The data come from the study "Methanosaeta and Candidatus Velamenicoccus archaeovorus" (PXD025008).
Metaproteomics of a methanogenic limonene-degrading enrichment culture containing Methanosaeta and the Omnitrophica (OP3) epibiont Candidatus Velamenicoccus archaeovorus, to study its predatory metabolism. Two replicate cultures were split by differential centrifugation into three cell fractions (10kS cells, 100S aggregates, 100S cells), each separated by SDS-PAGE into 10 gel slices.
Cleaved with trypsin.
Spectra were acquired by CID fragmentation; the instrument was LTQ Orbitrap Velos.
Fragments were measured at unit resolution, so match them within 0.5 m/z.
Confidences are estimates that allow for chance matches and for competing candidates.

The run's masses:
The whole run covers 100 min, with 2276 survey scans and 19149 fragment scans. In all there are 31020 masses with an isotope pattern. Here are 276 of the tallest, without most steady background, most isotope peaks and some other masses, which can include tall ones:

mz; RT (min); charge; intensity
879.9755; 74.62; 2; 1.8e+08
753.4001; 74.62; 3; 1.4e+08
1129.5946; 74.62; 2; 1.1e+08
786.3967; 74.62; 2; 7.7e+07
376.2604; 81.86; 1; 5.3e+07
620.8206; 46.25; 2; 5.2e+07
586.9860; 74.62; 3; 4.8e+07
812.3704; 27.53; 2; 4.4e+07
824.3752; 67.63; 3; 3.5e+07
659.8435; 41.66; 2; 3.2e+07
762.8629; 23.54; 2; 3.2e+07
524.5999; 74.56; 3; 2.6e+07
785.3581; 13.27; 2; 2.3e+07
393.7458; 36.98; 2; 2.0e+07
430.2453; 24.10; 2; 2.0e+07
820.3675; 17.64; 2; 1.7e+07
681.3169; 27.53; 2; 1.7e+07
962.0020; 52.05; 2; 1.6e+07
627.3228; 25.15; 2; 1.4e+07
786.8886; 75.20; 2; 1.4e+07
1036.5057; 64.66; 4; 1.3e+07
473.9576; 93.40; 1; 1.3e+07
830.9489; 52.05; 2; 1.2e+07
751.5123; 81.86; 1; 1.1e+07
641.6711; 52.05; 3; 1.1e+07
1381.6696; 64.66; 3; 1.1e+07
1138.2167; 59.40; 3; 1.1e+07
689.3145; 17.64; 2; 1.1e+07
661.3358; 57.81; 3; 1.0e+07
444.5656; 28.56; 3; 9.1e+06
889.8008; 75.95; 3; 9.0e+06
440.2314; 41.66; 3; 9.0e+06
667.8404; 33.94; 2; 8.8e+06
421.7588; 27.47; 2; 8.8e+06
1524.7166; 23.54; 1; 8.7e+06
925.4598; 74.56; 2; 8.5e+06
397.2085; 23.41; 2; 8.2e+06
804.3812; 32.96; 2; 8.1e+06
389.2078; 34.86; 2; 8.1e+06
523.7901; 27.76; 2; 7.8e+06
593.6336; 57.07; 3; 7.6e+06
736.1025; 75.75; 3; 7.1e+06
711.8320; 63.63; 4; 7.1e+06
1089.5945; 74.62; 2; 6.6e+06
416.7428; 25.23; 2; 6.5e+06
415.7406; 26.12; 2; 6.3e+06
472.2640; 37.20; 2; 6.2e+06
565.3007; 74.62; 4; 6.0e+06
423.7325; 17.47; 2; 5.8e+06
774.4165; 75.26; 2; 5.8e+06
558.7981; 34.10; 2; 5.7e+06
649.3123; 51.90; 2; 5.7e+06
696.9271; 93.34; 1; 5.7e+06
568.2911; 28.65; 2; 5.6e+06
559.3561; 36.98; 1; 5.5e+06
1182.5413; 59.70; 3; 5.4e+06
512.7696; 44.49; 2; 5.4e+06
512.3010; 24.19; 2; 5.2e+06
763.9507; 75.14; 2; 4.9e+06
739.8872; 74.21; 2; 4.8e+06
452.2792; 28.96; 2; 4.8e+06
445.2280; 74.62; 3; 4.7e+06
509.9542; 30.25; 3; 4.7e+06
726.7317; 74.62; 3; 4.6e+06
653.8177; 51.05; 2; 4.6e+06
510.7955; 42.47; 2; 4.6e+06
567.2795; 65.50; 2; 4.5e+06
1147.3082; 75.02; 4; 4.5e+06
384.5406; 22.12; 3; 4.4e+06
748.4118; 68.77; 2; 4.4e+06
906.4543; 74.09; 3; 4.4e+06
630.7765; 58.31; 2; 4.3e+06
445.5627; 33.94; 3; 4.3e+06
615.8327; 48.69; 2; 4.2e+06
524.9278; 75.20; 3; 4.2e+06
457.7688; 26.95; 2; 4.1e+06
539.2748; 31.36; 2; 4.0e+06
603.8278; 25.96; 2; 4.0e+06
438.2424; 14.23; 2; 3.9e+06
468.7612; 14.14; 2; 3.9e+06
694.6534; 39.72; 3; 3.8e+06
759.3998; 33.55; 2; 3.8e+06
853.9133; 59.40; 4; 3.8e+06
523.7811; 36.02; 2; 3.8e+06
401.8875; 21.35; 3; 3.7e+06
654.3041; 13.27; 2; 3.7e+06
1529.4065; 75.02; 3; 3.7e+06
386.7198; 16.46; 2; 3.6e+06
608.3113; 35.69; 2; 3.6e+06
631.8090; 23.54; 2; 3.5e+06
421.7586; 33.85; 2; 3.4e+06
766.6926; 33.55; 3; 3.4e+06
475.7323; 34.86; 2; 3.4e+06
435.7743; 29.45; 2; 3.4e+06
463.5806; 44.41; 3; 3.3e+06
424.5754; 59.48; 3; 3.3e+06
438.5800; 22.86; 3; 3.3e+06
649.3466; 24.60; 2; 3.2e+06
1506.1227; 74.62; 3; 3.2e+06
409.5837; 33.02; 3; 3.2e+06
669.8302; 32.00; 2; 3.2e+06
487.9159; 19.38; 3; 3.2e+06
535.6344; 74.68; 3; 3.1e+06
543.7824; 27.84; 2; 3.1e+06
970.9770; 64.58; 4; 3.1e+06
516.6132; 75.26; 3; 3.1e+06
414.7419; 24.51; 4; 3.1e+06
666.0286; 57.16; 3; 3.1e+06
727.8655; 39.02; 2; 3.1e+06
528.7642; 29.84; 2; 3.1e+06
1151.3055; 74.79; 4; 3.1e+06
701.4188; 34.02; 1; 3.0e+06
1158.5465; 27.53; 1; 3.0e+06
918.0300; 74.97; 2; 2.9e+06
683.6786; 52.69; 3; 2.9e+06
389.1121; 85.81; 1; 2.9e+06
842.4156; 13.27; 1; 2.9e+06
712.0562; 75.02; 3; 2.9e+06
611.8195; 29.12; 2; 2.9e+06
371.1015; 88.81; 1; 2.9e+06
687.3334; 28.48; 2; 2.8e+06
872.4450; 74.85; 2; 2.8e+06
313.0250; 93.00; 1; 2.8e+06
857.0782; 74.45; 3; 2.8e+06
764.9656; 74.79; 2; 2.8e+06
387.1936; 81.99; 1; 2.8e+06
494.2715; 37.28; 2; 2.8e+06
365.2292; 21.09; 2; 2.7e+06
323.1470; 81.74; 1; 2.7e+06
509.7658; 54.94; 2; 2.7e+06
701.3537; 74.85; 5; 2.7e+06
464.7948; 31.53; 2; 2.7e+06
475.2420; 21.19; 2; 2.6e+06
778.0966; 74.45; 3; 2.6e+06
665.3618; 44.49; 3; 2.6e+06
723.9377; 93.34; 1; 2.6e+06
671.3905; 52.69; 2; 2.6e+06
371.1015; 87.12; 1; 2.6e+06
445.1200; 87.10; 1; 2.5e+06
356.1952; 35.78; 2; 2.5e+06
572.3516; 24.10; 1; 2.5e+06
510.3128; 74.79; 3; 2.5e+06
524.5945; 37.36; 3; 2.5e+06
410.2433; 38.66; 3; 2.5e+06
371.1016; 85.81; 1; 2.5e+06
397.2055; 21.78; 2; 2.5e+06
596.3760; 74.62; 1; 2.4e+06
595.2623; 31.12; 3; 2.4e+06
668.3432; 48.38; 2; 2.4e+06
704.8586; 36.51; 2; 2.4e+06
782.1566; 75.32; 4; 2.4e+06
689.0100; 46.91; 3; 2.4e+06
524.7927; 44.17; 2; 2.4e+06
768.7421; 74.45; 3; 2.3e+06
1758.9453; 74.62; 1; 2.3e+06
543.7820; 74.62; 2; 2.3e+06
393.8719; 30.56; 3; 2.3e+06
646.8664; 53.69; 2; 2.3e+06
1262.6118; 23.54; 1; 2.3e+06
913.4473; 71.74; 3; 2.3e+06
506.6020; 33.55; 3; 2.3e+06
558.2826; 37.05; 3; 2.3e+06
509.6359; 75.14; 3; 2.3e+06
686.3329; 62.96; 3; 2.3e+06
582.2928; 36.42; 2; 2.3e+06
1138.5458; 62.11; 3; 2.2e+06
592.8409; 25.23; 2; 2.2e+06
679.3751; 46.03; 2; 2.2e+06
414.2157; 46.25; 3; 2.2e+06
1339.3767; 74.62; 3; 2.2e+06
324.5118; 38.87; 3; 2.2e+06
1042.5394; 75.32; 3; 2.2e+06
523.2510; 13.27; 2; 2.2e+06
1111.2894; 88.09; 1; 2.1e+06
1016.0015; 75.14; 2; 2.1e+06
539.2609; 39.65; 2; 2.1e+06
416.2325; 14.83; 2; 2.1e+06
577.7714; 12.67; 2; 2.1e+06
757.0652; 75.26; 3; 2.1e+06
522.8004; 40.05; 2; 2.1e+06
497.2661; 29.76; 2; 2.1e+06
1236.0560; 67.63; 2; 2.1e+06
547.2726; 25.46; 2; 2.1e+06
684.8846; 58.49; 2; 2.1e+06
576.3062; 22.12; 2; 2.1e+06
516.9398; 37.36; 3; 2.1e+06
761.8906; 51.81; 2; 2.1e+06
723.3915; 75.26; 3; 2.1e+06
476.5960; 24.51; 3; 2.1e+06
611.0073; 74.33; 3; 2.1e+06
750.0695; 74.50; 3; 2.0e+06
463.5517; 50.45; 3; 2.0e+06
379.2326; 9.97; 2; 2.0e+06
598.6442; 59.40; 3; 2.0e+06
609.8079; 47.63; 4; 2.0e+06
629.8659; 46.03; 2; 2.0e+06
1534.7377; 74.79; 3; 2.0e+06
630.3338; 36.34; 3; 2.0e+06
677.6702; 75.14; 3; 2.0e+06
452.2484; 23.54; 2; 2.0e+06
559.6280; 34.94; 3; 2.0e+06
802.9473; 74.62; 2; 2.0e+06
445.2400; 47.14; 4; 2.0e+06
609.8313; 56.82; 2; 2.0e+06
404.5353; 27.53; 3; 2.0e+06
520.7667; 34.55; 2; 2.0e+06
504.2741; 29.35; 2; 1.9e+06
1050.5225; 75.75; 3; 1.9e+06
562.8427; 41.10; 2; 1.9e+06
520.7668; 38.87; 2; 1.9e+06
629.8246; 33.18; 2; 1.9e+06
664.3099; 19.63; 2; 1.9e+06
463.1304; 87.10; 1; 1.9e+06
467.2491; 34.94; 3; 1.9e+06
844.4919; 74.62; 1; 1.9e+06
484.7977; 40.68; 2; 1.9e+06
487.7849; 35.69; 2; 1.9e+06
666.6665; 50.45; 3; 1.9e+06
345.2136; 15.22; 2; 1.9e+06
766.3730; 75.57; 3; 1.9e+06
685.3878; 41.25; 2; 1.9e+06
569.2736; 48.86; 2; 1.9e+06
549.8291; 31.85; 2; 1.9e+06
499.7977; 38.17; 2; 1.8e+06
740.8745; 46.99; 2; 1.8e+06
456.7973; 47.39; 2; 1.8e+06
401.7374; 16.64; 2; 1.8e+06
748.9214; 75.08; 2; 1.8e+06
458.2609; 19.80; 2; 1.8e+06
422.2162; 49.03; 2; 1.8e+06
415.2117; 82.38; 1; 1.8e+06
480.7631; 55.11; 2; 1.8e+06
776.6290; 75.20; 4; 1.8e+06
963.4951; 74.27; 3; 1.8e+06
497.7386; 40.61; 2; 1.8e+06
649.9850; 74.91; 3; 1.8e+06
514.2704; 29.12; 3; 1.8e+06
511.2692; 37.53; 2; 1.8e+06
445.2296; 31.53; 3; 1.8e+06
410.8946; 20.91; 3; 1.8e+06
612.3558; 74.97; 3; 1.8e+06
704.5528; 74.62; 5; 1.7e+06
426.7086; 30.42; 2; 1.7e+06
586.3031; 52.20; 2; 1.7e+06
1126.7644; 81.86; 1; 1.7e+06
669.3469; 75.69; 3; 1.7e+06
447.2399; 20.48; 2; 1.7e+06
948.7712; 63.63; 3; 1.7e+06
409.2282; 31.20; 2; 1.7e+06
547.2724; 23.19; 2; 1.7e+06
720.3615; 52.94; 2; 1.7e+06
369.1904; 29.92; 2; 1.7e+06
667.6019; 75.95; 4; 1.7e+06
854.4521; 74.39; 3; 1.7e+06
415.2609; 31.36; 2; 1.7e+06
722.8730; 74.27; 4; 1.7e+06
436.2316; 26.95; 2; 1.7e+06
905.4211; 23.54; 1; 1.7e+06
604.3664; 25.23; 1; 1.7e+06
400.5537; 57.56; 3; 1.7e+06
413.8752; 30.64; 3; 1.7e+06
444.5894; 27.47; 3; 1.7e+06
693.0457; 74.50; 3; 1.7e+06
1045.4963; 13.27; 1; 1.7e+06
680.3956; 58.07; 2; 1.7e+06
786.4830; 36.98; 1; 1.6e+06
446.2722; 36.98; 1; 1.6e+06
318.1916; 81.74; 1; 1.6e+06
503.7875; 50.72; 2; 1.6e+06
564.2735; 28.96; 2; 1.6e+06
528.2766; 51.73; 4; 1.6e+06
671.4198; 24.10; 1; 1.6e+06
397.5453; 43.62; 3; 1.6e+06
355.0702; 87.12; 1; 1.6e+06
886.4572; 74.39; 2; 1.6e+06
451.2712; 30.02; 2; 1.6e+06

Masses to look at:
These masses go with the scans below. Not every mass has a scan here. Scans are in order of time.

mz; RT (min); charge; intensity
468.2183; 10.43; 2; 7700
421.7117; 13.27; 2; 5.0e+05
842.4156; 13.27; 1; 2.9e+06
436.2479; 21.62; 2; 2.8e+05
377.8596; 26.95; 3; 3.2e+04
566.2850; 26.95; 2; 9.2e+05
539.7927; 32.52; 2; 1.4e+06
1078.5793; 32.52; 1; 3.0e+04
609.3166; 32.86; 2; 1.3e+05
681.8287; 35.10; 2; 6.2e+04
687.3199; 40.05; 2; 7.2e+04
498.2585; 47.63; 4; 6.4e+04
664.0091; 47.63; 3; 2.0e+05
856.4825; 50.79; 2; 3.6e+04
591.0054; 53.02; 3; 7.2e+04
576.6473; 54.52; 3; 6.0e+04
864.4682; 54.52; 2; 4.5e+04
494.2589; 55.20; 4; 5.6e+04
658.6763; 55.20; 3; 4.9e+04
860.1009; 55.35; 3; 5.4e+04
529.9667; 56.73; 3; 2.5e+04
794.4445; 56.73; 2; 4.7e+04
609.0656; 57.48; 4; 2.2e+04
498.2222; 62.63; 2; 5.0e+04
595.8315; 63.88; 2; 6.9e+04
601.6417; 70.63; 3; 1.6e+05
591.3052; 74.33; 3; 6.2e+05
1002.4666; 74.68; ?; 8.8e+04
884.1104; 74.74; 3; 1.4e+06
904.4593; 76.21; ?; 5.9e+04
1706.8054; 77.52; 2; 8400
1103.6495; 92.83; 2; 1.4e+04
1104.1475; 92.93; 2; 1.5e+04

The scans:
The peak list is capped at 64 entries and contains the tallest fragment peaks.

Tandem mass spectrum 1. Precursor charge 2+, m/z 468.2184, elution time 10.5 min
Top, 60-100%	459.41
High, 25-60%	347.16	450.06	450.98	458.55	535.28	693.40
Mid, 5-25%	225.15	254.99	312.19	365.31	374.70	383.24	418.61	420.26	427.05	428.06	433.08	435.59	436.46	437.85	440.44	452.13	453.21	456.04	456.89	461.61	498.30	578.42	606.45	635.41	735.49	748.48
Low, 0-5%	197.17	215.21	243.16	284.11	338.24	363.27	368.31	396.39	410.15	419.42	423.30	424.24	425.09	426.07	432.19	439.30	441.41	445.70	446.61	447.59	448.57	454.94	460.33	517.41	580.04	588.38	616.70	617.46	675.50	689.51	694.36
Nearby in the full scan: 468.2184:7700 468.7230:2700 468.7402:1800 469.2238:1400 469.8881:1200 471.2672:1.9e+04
Top hit: EISADGSEK (85%)
Peak assignments: p-H2O++ (459.41), y5+ (535.28), y7+ (693.40), y7++ (347.16), y4+ (420.26), b5-H2O+ (498.30), b4-H2O+ (383.24), y6+ (606.45), b2-H2O+ (225.15), b3-H2O+ (312.19), y6-H2O+ (588.38), y7+ isotope (694.36), a2+ (215.21), y3+ (363.27), b2+ (243.16)

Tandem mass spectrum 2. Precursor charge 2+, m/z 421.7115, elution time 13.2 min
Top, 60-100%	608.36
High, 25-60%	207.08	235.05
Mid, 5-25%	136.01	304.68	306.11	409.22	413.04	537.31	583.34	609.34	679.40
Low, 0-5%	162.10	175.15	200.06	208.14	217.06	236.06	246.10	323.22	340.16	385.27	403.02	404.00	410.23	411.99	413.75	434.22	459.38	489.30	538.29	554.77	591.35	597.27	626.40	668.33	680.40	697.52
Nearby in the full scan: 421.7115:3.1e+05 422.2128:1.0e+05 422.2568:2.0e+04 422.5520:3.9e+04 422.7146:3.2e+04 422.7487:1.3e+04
Top hit: YAAQYAR (99%)
Peak assignments: y5+ (608.36), b2+ (235.05), a2+ (207.08), y4+ (537.31), y3+ (409.22), y5+ isotope (609.34), p-H2O++ (413.04), y6+ (679.40), b3+ (306.11), y5++ (304.68), y2+ (246.10), b4+ (434.22), y4+ isotope (538.29), y6+ isotope (680.40), b5+ (597.27), y3+ isotope (410.23), y1+ (175.15), b6+ (668.33)

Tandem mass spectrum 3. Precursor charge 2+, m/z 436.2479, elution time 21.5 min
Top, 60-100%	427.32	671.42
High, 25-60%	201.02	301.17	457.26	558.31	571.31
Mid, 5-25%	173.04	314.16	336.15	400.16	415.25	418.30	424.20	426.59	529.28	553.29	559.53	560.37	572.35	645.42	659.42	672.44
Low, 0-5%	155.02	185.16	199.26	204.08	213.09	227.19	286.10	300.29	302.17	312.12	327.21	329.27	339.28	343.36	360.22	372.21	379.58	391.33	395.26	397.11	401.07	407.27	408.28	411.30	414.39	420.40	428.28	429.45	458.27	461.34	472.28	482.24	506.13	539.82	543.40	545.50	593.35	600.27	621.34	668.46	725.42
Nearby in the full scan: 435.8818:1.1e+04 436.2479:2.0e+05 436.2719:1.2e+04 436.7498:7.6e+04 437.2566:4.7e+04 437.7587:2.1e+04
Top hit: AELTGVPGK (99%)
Peak assignments: y7+ (671.42), p-H2O++ (427.32), y3+ (301.17), y6+ (558.31), b6+ (571.31), b2+ (201.02), y5+ (457.26), b4+ (415.25), b3+ (314.16), y7++ (336.15), a2+ (173.04), b6-H2O+ (553.29), b6+ isotope (572.35), y7+ isotope (672.44), y4+ (400.16), b4-H2O+ (397.11), b5+ (472.28), a3+ (286.10), b7+ (668.46), y5+ isotope (458.27), y2+ (204.08), b8+ (725.42)

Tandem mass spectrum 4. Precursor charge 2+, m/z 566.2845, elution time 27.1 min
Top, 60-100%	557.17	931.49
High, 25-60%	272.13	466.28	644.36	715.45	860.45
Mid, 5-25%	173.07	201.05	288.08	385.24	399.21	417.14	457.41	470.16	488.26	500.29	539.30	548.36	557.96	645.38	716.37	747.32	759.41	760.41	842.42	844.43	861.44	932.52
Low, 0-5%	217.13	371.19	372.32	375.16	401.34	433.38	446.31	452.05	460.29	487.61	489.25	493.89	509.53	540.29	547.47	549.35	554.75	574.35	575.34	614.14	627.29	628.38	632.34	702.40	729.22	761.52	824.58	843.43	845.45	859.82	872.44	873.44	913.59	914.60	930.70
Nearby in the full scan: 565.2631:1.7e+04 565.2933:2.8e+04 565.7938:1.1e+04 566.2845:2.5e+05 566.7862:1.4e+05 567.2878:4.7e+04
Top hit: SISEASGDIPR (99%)
Peak assignments: y9+ (931.49), y6+ (644.36), y9++ (466.28), b9+ (860.45), y2+ (272.13), y7+ (715.45), y9+ isotope (932.52), b9-H2O+ (842.42), b5+ (488.26), b5-H2O+ (470.16), b9+ isotope (861.44), a2+ (173.07), y8+ (844.43), y6+ isotope (645.38), b2+ (201.05), b3+ (288.08), y3+ (385.24), b4-H2O+ (399.21), y7+ isotope (716.37), y4+ (500.29), y5-H2O+ (539.30), b8+ (747.32), b4+ (417.14), b8-H2O+ (729.22), y8+ isotope (845.45), b6+ (575.34), b9-H2O+ isotope (843.43), b7+ (632.34), y6-NH3+ (627.29), b5+ isotope (489.25)

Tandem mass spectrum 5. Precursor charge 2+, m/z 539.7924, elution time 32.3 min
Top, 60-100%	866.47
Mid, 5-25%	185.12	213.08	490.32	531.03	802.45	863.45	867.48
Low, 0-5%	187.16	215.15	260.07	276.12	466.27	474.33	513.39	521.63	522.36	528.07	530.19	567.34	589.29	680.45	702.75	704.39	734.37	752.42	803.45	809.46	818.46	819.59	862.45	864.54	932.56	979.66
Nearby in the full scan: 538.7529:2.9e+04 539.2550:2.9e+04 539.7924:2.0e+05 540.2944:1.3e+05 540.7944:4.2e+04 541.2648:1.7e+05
Top hit: VIGGYDVVEK (99%)
Peak assignments: y8+ (866.47), y8+ isotope (867.48), b2+ (213.08), p-H2O++ (531.03), a2+ (185.12), b5+ (490.32), b8+ (803.45), y7+ (809.46), y6+ (752.42), y2+ (276.12), y5+ (589.29), y9+ (979.66), y6-H2O+ (734.37), y4+ (474.33), b7+ (704.39)

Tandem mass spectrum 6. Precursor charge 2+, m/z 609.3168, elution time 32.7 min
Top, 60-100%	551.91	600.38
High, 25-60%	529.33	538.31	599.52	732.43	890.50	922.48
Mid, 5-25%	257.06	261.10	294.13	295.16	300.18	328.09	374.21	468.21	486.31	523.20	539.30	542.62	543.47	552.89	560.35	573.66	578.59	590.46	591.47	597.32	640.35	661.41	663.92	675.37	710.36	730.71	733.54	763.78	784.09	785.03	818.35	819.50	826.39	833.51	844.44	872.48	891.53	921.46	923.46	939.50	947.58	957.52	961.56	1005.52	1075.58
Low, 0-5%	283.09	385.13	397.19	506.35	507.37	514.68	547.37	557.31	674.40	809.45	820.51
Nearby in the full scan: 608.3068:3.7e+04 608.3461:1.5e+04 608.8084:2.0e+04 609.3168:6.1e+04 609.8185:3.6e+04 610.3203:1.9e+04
Top hit: AAGGAGTATWLGGK (99%)
Peak assignments: p-H2O++ (600.38), y9+ (890.50), y12-H2O++ or a8+ (529.33), y7+ (732.43), y12++ (538.31), y6+ (661.41), y8+ (833.51), b11+ (957.52), b5+ (328.09), b7-H2O+ (468.21), y5+ (560.35), y10+ (961.56), y12+ (1075.58), b10+ (844.44), y3+ (261.10), b11-H2O+ (939.50), y4+ (374.21), y9-H2O+ (872.48), b10-H2O+ (826.39), y9+ isotope (891.53), b7+ (486.31), y7+ isotope (733.54), b9-H2O+ (640.35), b4+ (257.06), a5+ (300.18), b8+ (557.31), b6+ (385.13)

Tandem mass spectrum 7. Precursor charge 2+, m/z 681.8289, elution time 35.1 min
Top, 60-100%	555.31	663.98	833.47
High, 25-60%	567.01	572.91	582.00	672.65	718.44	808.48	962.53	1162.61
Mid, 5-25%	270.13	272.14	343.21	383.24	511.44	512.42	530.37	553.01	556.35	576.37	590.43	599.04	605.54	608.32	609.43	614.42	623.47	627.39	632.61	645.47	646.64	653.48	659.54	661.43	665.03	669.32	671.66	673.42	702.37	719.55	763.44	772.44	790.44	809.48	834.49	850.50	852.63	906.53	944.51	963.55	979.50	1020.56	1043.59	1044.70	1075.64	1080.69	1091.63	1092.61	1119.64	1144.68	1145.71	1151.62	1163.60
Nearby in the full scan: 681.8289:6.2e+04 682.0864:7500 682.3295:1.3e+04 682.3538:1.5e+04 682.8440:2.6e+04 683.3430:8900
Top hit: VTSLEDYPDAPR (99%)
Peak assignments: y5+ (555.31), y7+ (833.47), y8+ (962.53), y6+ (718.44), y10-H2O++ (572.91), b7+ (808.48), y10+ (1162.61), y10++ (582.00), y8+ isotope (963.55), b7-H2O+ (790.44), y7+ isotope (834.49), y5+ isotope (556.35), b6+ (645.47), y10+ isotope (1163.60), b10+ (1091.63), y2+ (272.14), b5+ (530.37), y6+ isotope (719.55), y11++ (632.61), y9+ (1075.64), y3+ (343.21), y8-H2O+ (944.51), b9+ (1020.56), b7+ isotope (809.48), b4-H2O+ (383.24), b6-H2O+ (627.39), b6+ isotope (646.64), b3-H2O+ (270.13), b10+ isotope (1092.61)

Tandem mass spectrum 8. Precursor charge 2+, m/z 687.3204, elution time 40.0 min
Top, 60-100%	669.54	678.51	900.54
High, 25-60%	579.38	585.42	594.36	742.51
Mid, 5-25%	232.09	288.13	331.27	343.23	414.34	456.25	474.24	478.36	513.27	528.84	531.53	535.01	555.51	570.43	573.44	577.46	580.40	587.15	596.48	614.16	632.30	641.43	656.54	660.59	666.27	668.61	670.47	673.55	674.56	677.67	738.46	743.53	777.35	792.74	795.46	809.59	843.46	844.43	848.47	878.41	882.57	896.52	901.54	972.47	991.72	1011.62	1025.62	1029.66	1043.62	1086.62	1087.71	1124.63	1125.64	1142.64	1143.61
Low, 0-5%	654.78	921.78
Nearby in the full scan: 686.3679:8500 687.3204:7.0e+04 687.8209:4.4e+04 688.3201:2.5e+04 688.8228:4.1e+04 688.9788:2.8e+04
Top hit: DATGEGTYTFVGR (99%)
Peak assignments: p-H2O++ (678.51), y8+ (900.54), y11++ (594.36), y11-H2O++ (585.42), y6+ (742.51), y5+ (579.38), y7+ (843.46), y8+ isotope (901.54), b5+ (474.24), y10+ (1086.62), y4+ (478.36), b9+ (896.52), b11+ (1142.64), b11-H2O+ (1124.63), b8-H2O+ (777.35), b9-H2O+ (878.41), y9+ (1029.66), y2+ (232.09), b8+ (795.46), y8-H2O+ (882.57), b5-H2O+ (456.25), b7+ (632.30), y6+ isotope (743.53), y3+ (331.27), b10+ (1043.62), b11-H2O+ isotope (1125.64), y9-H2O+ (1011.62), b3+ (288.13), y7+ isotope (844.43), b11+ isotope (1143.61), b10-H2O+ (1025.62), y10+ isotope (1087.71), y5+ isotope (580.40), b6-H2O+ (513.27)

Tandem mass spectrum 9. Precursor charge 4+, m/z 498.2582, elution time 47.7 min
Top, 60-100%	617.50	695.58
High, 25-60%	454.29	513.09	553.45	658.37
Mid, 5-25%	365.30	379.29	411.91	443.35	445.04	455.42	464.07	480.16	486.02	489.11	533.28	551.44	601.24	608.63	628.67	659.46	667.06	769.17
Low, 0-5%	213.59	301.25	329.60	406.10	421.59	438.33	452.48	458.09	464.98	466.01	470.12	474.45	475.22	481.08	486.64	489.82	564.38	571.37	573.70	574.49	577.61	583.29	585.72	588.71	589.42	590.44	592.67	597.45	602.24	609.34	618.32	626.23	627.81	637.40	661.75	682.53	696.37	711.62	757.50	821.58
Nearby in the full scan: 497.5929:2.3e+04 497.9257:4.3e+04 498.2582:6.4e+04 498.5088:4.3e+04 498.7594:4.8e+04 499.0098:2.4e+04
Top hit: KDPIFGVQFHPESIM[+15.9949]TK (99%)
Peak assignments: y10++ (617.50), y12++ (695.58), y9++ (553.45), b6+ (658.37), y13+++ (513.09), b4+ (454.29), y12+++ (464.07), y10-H2O++ or y10-NH3++ (608.63), y13++ (769.17), b5+ (601.24), b7++ (379.29), y11++ (667.06), y11+++ (445.04), b8++ (443.35), y8++ (480.16), b4+ isotope (455.42), b6+ isotope (659.46), b7+ (757.50), b5+ isotope (602.24)

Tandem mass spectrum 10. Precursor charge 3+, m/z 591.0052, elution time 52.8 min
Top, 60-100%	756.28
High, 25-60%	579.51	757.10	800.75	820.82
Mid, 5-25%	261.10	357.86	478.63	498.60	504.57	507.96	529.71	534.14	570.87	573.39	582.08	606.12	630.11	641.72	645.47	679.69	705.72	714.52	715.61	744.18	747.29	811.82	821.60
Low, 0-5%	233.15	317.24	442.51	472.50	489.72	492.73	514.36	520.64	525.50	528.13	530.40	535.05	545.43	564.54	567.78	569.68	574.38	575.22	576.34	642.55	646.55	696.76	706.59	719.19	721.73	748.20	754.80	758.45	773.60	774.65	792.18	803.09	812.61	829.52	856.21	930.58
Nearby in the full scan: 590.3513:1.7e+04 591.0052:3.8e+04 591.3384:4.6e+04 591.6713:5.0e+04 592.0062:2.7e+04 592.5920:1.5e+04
Top hit: METQATLILIKPDGLK (99%)
Peak assignments: y14++ or b14++ (756.28), y15++ (820.82), y12++ (641.72), y13++ (705.72), y15-H2O++ or y15-NH3++ (811.82), b2+ (261.10), y14+++ (504.57), a2+ (233.15), y3+ (317.24)

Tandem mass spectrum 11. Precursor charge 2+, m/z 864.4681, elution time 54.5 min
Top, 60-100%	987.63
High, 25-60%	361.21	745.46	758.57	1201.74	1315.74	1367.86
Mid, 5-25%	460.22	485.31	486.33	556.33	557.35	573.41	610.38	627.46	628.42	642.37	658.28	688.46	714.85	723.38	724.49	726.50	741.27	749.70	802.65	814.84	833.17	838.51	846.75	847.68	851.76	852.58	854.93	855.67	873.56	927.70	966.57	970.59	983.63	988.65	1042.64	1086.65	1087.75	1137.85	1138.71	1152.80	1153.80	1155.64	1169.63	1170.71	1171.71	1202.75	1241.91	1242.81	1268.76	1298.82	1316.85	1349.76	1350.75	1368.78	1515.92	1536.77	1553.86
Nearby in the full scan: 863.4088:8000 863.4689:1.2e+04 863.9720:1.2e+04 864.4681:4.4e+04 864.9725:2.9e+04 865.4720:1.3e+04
Top hit: VISLNDVNQGDLVSVR (99%)
Peak assignments: y9+ (987.63), y14++ (758.57), y7+ (745.46), b13+ (1367.86), y3+ (361.21), y12+ (1315.74), y11+ (1201.74), y10+ (1086.65), y5+ (573.41), b11+ (1155.64), b9+ (983.63), y8+ (873.56), b13-NH3+ (1350.75), y9+ isotope (988.65), b12+ (1268.76), y4+ (460.22), b13-H2O+ (1349.76), b7-H2O+ (723.38), b15+ (1553.86), y14+ (1515.92), y9-H2O++ (485.31), y6+ (688.46), b11-NH3+ (1138.71), b8-NH3+ (838.51), y9-NH3+ (970.59), b13+ isotope (1368.78), y5-NH3+ (556.33), y12+ isotope (1316.85), b9-NH3+ (966.57), y11+ isotope (1202.75), y12++ (658.28), b6+ (642.37), b15-NH3+ (1536.77), y10+ isotope (1087.75), y12-NH3+ (1298.82)

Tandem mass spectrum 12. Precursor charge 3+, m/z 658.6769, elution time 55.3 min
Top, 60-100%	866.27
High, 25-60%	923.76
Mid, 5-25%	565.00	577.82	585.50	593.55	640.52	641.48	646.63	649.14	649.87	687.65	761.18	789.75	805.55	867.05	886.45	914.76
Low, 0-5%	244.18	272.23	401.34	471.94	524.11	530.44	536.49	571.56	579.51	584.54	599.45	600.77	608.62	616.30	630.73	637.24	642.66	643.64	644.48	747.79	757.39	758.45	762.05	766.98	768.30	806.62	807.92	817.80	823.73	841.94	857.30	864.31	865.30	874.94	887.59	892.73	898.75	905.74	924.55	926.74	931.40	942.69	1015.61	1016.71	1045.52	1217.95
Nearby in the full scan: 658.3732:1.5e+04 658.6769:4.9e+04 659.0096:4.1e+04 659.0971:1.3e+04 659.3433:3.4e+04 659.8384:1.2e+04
Against scan 9, the neutral mass is about 15.99 Da lighter. Recurring here: scan 9's b7+. Shifted by that mass, divided by the ion's charge: that scan's y8++ to 471.94, y13++ to 761.18.
Top hit: KDPIFGVQFHPESIMTK (99%)
Peak assignments: y15++ (866.27), y16++ (923.76), y13++ (761.18), y7+ (805.55), y15+++ (577.82), b6-H2O+ (640.52), b10++ (585.50), y7+ isotope (806.62), b7+ (757.39), b2+ (244.18), y8++ (471.94)

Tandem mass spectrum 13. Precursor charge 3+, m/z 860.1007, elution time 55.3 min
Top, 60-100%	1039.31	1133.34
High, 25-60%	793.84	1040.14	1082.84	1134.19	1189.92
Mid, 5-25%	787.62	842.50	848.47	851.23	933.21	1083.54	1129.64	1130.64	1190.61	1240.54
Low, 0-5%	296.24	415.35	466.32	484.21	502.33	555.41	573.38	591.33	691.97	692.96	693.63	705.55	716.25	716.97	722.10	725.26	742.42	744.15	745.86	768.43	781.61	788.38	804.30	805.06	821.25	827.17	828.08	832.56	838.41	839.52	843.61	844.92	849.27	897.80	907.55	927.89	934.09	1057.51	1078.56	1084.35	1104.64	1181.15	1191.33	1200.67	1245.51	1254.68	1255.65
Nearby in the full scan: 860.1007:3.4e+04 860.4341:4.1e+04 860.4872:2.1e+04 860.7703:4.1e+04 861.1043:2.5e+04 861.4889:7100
Top hit: VTITSPDAGQIIKGDEDISFEGSAK (99%)
Peak assignments: y20++ (1039.31), y22++ (1133.34), y21++ (1082.84), y23++ (1189.92), y23+++ (793.84), b11+ (1083.54), b9+ (842.50), y18++ (933.21), y7+ (725.26), b11+ isotope (1084.35), b9+ isotope (843.61), b5+ (502.33), b3-H2O+ (296.24), b5-H2O+ (484.21), y12+ (1254.68), y8+ (838.41), b4+ (415.35), y12+ isotope (1255.65)

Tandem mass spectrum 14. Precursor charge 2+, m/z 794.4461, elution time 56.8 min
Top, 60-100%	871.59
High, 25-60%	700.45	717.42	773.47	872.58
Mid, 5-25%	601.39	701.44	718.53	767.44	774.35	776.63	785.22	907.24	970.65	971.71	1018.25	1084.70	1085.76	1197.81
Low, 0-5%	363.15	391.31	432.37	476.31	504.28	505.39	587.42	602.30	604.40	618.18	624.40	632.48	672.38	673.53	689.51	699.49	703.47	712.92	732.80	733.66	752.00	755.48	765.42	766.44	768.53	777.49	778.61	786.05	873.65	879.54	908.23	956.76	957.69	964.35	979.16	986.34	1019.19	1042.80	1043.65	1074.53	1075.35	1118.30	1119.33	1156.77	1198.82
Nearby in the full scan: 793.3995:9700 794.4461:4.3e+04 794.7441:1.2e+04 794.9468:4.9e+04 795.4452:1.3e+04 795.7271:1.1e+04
Top hit: GGYLLNVPAASISVAR (99%)
Peak assignments: y9+ (871.59), b7-NH3+ (700.45), y9+ isotope (872.58), b7+ (717.42), y11+ (1084.70), b7-NH3+ isotope (701.44), y10+ (970.65), b7+ isotope (718.53), y11+ isotope (1085.76), b6-NH3+ (601.39), y12+ (1197.81), y10+ isotope (971.71), b5+ (504.28), b7-H2O+ (699.49), y6+ (632.48), y12+ isotope (1198.82), a5+ (476.31), b4+ (391.31), a7+ (689.51), y4+ (432.37), y7+ (703.47), b6-NH3+ isotope (602.30), b12+ (1156.77), b11+ (1043.65), b5+ isotope (505.39)

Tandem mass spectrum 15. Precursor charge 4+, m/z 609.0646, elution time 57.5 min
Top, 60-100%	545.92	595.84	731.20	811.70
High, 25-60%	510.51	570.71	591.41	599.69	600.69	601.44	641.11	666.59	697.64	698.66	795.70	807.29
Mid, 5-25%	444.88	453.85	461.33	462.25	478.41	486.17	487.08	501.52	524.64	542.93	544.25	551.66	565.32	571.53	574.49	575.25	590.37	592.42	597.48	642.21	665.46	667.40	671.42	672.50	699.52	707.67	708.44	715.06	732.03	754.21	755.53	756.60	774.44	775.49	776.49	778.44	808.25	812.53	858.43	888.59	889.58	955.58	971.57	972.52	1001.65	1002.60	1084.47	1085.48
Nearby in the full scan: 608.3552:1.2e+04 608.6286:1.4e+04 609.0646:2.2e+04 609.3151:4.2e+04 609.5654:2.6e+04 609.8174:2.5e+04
Top hit: EFHLESTEELQALQGAGVHPLK (90%)
Peak assignments: y11++ (545.92), y14++ (731.20), y13++ (666.59), y10++ (510.51), y15++ (795.70), b9-H2O+ (1084.47), b11++ (672.50), b9-H2O+ isotope (1085.48), y8+ (778.44)

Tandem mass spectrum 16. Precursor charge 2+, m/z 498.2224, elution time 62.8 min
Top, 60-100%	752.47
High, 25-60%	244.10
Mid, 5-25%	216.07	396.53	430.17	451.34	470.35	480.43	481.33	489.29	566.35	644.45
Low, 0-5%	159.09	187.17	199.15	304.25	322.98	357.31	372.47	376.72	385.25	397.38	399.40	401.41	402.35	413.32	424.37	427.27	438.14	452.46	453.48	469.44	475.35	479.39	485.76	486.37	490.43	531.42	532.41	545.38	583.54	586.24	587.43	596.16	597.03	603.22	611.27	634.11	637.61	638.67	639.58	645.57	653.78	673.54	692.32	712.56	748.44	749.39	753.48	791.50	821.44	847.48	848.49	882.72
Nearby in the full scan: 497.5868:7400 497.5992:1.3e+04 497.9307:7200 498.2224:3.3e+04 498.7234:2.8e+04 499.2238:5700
Top hit: GWWDFER (99%)
Peak assignments: y5+ (752.47), b2+ (244.10), y4+ (566.35), p-H2O++ (489.29), a2+ (216.07), b3+ (430.17), y3+ (451.34), b4+ (545.38), y5+ isotope (753.48), b6+ (821.44), a3+ (402.35), y3+ isotope (452.46), b5+ (692.32), y2+ (304.25)

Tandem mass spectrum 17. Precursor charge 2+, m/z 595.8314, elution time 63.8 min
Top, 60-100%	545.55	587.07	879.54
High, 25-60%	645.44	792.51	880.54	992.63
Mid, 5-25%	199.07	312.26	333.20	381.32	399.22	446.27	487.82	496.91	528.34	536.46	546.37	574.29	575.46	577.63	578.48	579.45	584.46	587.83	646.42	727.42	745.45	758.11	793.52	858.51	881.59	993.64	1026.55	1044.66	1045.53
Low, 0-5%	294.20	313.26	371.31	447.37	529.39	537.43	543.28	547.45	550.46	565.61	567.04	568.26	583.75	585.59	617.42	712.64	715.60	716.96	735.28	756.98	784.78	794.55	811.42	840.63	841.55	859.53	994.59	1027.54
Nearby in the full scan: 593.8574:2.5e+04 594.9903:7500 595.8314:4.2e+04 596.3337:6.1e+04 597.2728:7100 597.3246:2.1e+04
Top hit: TPLSFAQLWK (99%)
Peak assignments: p-H2O++ (587.07), y9++ (545.55), y7+ (879.54), y6+ (792.51), y8+ (992.63), y7+ isotope (880.54), y5+ (645.44), y8++ (496.91), y4+ (574.29), y6+ isotope (793.52), y8+ isotope (993.64), b3+ (312.26), y2+ (333.20), b8+ (858.51), b9+ (1044.66), b4+ (399.22), y5+ isotope (646.42), b5+ (546.37), y3+ (446.27), b5-H2O+ (528.34), b4-H2O+ (381.32), y4+ isotope (575.46), b9+ isotope (1045.53), b2+ (199.07), b7+ (745.45), b7-H2O+ (727.42), b9-H2O+ (1026.55), b8+ isotope (859.53), b6+ (617.42), b3-H2O+ (294.20), b5-H2O+ isotope (529.39), y3+ isotope (447.37), a4+ (371.31), b5+ isotope (547.45)

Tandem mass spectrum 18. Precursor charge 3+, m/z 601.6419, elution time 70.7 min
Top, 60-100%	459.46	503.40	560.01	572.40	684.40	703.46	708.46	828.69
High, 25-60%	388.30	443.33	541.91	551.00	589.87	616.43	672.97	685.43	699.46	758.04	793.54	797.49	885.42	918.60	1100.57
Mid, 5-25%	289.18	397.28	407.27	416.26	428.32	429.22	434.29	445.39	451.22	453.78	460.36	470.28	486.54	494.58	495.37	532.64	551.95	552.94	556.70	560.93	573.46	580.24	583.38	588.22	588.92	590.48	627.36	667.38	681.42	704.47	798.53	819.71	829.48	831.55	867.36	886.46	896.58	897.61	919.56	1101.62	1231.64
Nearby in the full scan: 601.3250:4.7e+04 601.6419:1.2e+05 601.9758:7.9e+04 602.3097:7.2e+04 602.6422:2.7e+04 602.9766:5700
Top hit: unassigned

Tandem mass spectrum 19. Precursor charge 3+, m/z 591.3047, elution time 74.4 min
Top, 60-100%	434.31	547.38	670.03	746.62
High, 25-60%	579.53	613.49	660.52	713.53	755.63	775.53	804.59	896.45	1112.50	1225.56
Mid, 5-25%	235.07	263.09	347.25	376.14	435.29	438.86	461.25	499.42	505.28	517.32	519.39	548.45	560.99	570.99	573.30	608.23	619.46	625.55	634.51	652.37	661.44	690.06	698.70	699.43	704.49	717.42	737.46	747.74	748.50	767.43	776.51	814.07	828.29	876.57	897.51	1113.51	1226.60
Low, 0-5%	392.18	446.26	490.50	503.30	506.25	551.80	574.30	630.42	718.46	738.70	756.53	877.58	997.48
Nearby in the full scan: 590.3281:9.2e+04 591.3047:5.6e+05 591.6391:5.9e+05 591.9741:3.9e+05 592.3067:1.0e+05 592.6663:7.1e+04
Top hit: VYLEFDETDLLSSIK (99%)
Peak assignments: y13-H2O++ (746.62), y5+ (547.38), y4+ (434.31), b11++ (670.03), y13++ (755.63), y7+ (775.53), b9+ (1112.50), y6+ (660.52), b10+ (1225.56), b14-H2O++ (804.59), b10++ (613.49), b12++ (713.53), b7+ (896.45), b2+ (263.09), b4+ (505.28), y5+ isotope (548.45), b5+ (652.37), y3+ (347.25), b9+ isotope (1113.51), b8++ (499.42), y8++ (438.86), y12-H2O++ (690.06), b10+ isotope (1226.60), y11-H2O++ (625.55), y8+ (876.57), y6+ isotope (661.44), y4+ isotope (435.29), y7+ isotope (776.51), b3+ (376.14), b6+ (767.43), y11++ (634.51), b7+ isotope (897.51), y10++ (560.99), b12-H2O++ (704.49), b4+ isotope (506.25), y8+ isotope (877.58), b8+ (997.48), y9++ (503.30), y10-H2O++ (551.80)

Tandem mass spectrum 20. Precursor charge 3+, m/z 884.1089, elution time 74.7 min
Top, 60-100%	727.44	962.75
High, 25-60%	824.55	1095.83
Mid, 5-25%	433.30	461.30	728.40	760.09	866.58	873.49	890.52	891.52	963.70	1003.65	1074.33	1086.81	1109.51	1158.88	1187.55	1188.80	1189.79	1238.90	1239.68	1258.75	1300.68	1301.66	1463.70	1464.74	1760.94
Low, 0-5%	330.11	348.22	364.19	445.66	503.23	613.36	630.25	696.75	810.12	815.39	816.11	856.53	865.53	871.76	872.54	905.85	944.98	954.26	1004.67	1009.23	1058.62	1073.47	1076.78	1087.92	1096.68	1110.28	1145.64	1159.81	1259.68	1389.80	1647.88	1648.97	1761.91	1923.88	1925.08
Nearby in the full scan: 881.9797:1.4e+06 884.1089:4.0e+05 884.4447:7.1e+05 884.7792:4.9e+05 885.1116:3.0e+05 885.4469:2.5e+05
Top hit: LSFIPSDSGQLIMEELYPNNQVR (99%)
Peak assignments: y6+ (727.44), b17++ (962.75), y19++ (1095.83), b15++ (824.55), b22++ (1238.90), y6+ isotope (728.40), y7+ (890.52), b4+ (461.30), b12+ (1258.75), y7+ isotope (891.52), a4+ (433.30), b16+ (1760.94), b14++ (760.09), y7-NH3+ (873.49), b12+ isotope (1259.68), y13++ (810.12), b17+ (1923.88), b15+ (1647.88), b16+ isotope (1761.91), y6++ (364.19), b13+ (1389.80), b15+ isotope (1648.97), b17+ isotope (1925.08), b11+ (1145.64), y5-NH3+ (613.36), b3+ (348.22)

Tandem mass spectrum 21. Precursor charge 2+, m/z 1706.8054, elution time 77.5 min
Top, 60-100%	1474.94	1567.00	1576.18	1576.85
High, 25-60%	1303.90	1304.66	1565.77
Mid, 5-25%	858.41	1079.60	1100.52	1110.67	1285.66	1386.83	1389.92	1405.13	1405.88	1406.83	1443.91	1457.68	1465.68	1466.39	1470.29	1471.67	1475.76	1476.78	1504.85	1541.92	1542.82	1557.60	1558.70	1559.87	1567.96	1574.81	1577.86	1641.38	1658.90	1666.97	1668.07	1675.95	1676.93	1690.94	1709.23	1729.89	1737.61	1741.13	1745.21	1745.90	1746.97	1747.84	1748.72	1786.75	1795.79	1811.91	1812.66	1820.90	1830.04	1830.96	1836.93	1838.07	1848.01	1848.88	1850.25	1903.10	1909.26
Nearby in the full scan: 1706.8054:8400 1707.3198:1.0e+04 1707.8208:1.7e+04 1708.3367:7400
Top hit: none found

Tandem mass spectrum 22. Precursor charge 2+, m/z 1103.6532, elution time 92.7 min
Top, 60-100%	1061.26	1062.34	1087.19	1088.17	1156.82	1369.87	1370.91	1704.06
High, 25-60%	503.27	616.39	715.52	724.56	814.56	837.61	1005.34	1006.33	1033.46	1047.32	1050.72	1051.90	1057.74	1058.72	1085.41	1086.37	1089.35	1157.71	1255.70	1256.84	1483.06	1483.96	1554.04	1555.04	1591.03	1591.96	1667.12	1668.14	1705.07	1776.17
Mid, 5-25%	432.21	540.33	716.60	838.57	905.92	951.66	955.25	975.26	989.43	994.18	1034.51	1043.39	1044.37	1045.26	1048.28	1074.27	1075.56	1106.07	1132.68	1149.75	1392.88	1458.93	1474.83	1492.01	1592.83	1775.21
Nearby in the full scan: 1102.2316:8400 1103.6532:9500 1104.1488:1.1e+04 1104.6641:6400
Top hit: ALGAQVIALNVVNEVVIASAVR (99%)
Peak assignments: b17+ (1704.06), y11+ (1156.82), y13+ (1369.87), y13+ isotope (1370.91), y14+ (1483.06), y6+ (616.39), y15+ isotope (1555.04), y5+ (503.27), y15+ (1554.04), y10+ (1057.74), b16+ (1591.03), y14+ isotope (1483.96), y7+ (715.52), y11+ isotope (1157.71), b18+ isotope (1776.17), b8+ (724.56), b11+ (1050.72), b17+ isotope (1705.07), y16+ isotope (1668.14), b16+ isotope (1591.96), y8+ (814.56), y16+ (1667.12), b9+ (837.61), y12+ (1255.70), y4+ (432.21), b18+ (1775.21), b14+ (1392.88), b6+ (540.33), y7+ isotope (716.60), b12-NH3+ (1132.68), b15-NH3+ (1474.83), b12+ (1149.75), b15+ (1492.01), b10+ (951.66), b9+ isotope (838.57)

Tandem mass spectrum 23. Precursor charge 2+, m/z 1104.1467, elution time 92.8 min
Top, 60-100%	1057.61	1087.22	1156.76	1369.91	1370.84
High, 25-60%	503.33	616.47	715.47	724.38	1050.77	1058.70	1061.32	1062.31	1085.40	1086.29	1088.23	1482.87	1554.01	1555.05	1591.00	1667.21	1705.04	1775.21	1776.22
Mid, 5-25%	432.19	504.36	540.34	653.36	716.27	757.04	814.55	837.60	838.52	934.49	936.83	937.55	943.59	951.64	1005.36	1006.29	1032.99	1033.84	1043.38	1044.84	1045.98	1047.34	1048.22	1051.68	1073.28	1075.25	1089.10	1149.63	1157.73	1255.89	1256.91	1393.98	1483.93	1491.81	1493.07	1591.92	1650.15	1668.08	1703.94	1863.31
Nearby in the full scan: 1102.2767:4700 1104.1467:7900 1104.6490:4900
Top hit: ALGAQVIALNVVNEVVIASAVR at M+1 (90%)
Peak assignments: y13+ (1369.91), y13+ isotope (1370.84), y10+ (1057.61), y11+ (1156.76), y14+ (1482.87), y5+ (503.33), y15+ (1554.01), y7+ (715.47), b16+ (1591.00), y16+ (1667.21), y10+ isotope (1058.70), b11+ (1050.77), y6+ (616.47), b8+ (724.38), b18+ (1775.21), b18+ isotope (1776.22), y16+ isotope (1668.08), b9+ (837.60), y11+ isotope (1157.73), y12+ (1255.89), y14+ isotope (1483.93), b15+ (1491.81), b11+ isotope (1051.68), b9+ isotope (838.52), b10-NH3+ (934.49), y7+ isotope (716.27), b12+ (1149.63), y9+ (943.59), y8+ (814.55), y4+ (432.19), y5+ isotope (504.36), b10+ (951.64), b17+ (1703.94), b16+ isotope (1591.92), b6+ (540.34), b7+ (653.36)

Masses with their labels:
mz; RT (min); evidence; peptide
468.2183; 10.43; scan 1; EISADGSEK
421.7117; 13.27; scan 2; YAAQYAR
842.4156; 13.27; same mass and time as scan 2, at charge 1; YAAQYAR
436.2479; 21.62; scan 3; AELTGVPGK
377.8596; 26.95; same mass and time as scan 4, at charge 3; SISEASGDIPR
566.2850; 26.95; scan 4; SISEASGDIPR
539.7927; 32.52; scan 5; VIGGYDVVEK
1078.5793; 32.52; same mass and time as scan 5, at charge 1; VIGGYDVVEK
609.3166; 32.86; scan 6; AAGGAGTATWLGGK
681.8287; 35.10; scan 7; VTSLEDYPDAPR
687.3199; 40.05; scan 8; DATGEGTYTFVGR
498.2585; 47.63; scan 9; KDPIFGVQFHPESIM[+15.9949]TK
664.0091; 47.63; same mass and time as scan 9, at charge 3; KDPIFGVQFHPESIM[+15.9949]TK
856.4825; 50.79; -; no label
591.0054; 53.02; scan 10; METQATLILIKPDGLK
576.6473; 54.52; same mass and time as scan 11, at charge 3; VISLNDVNQGDLVSVR
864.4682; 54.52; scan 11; VISLNDVNQGDLVSVR
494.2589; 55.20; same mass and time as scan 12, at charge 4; KDPIFGVQFHPESIMTK
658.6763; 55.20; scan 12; KDPIFGVQFHPESIMTK
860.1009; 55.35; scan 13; VTITSPDAGQIIKGDEDISFEGSAK
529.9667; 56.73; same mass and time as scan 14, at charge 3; GGYLLNVPAASISVAR
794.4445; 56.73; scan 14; GGYLLNVPAASISVAR
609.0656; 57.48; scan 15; EFHLESTEELQALQGAGVHPLK
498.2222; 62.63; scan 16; GWWDFER
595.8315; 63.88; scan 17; TPLSFAQLWK
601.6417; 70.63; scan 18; no label
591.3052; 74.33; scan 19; VYLEFDETDLLSSIK
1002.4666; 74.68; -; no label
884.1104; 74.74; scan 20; LSFIPSDSGQLIMEELYPNNQVR
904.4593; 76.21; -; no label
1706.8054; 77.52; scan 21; no label
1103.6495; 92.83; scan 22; ALGAQVIALNVVNEVVIASAVR
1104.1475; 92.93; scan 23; ALGAQVIALNVVNEVVIASAVR at M+1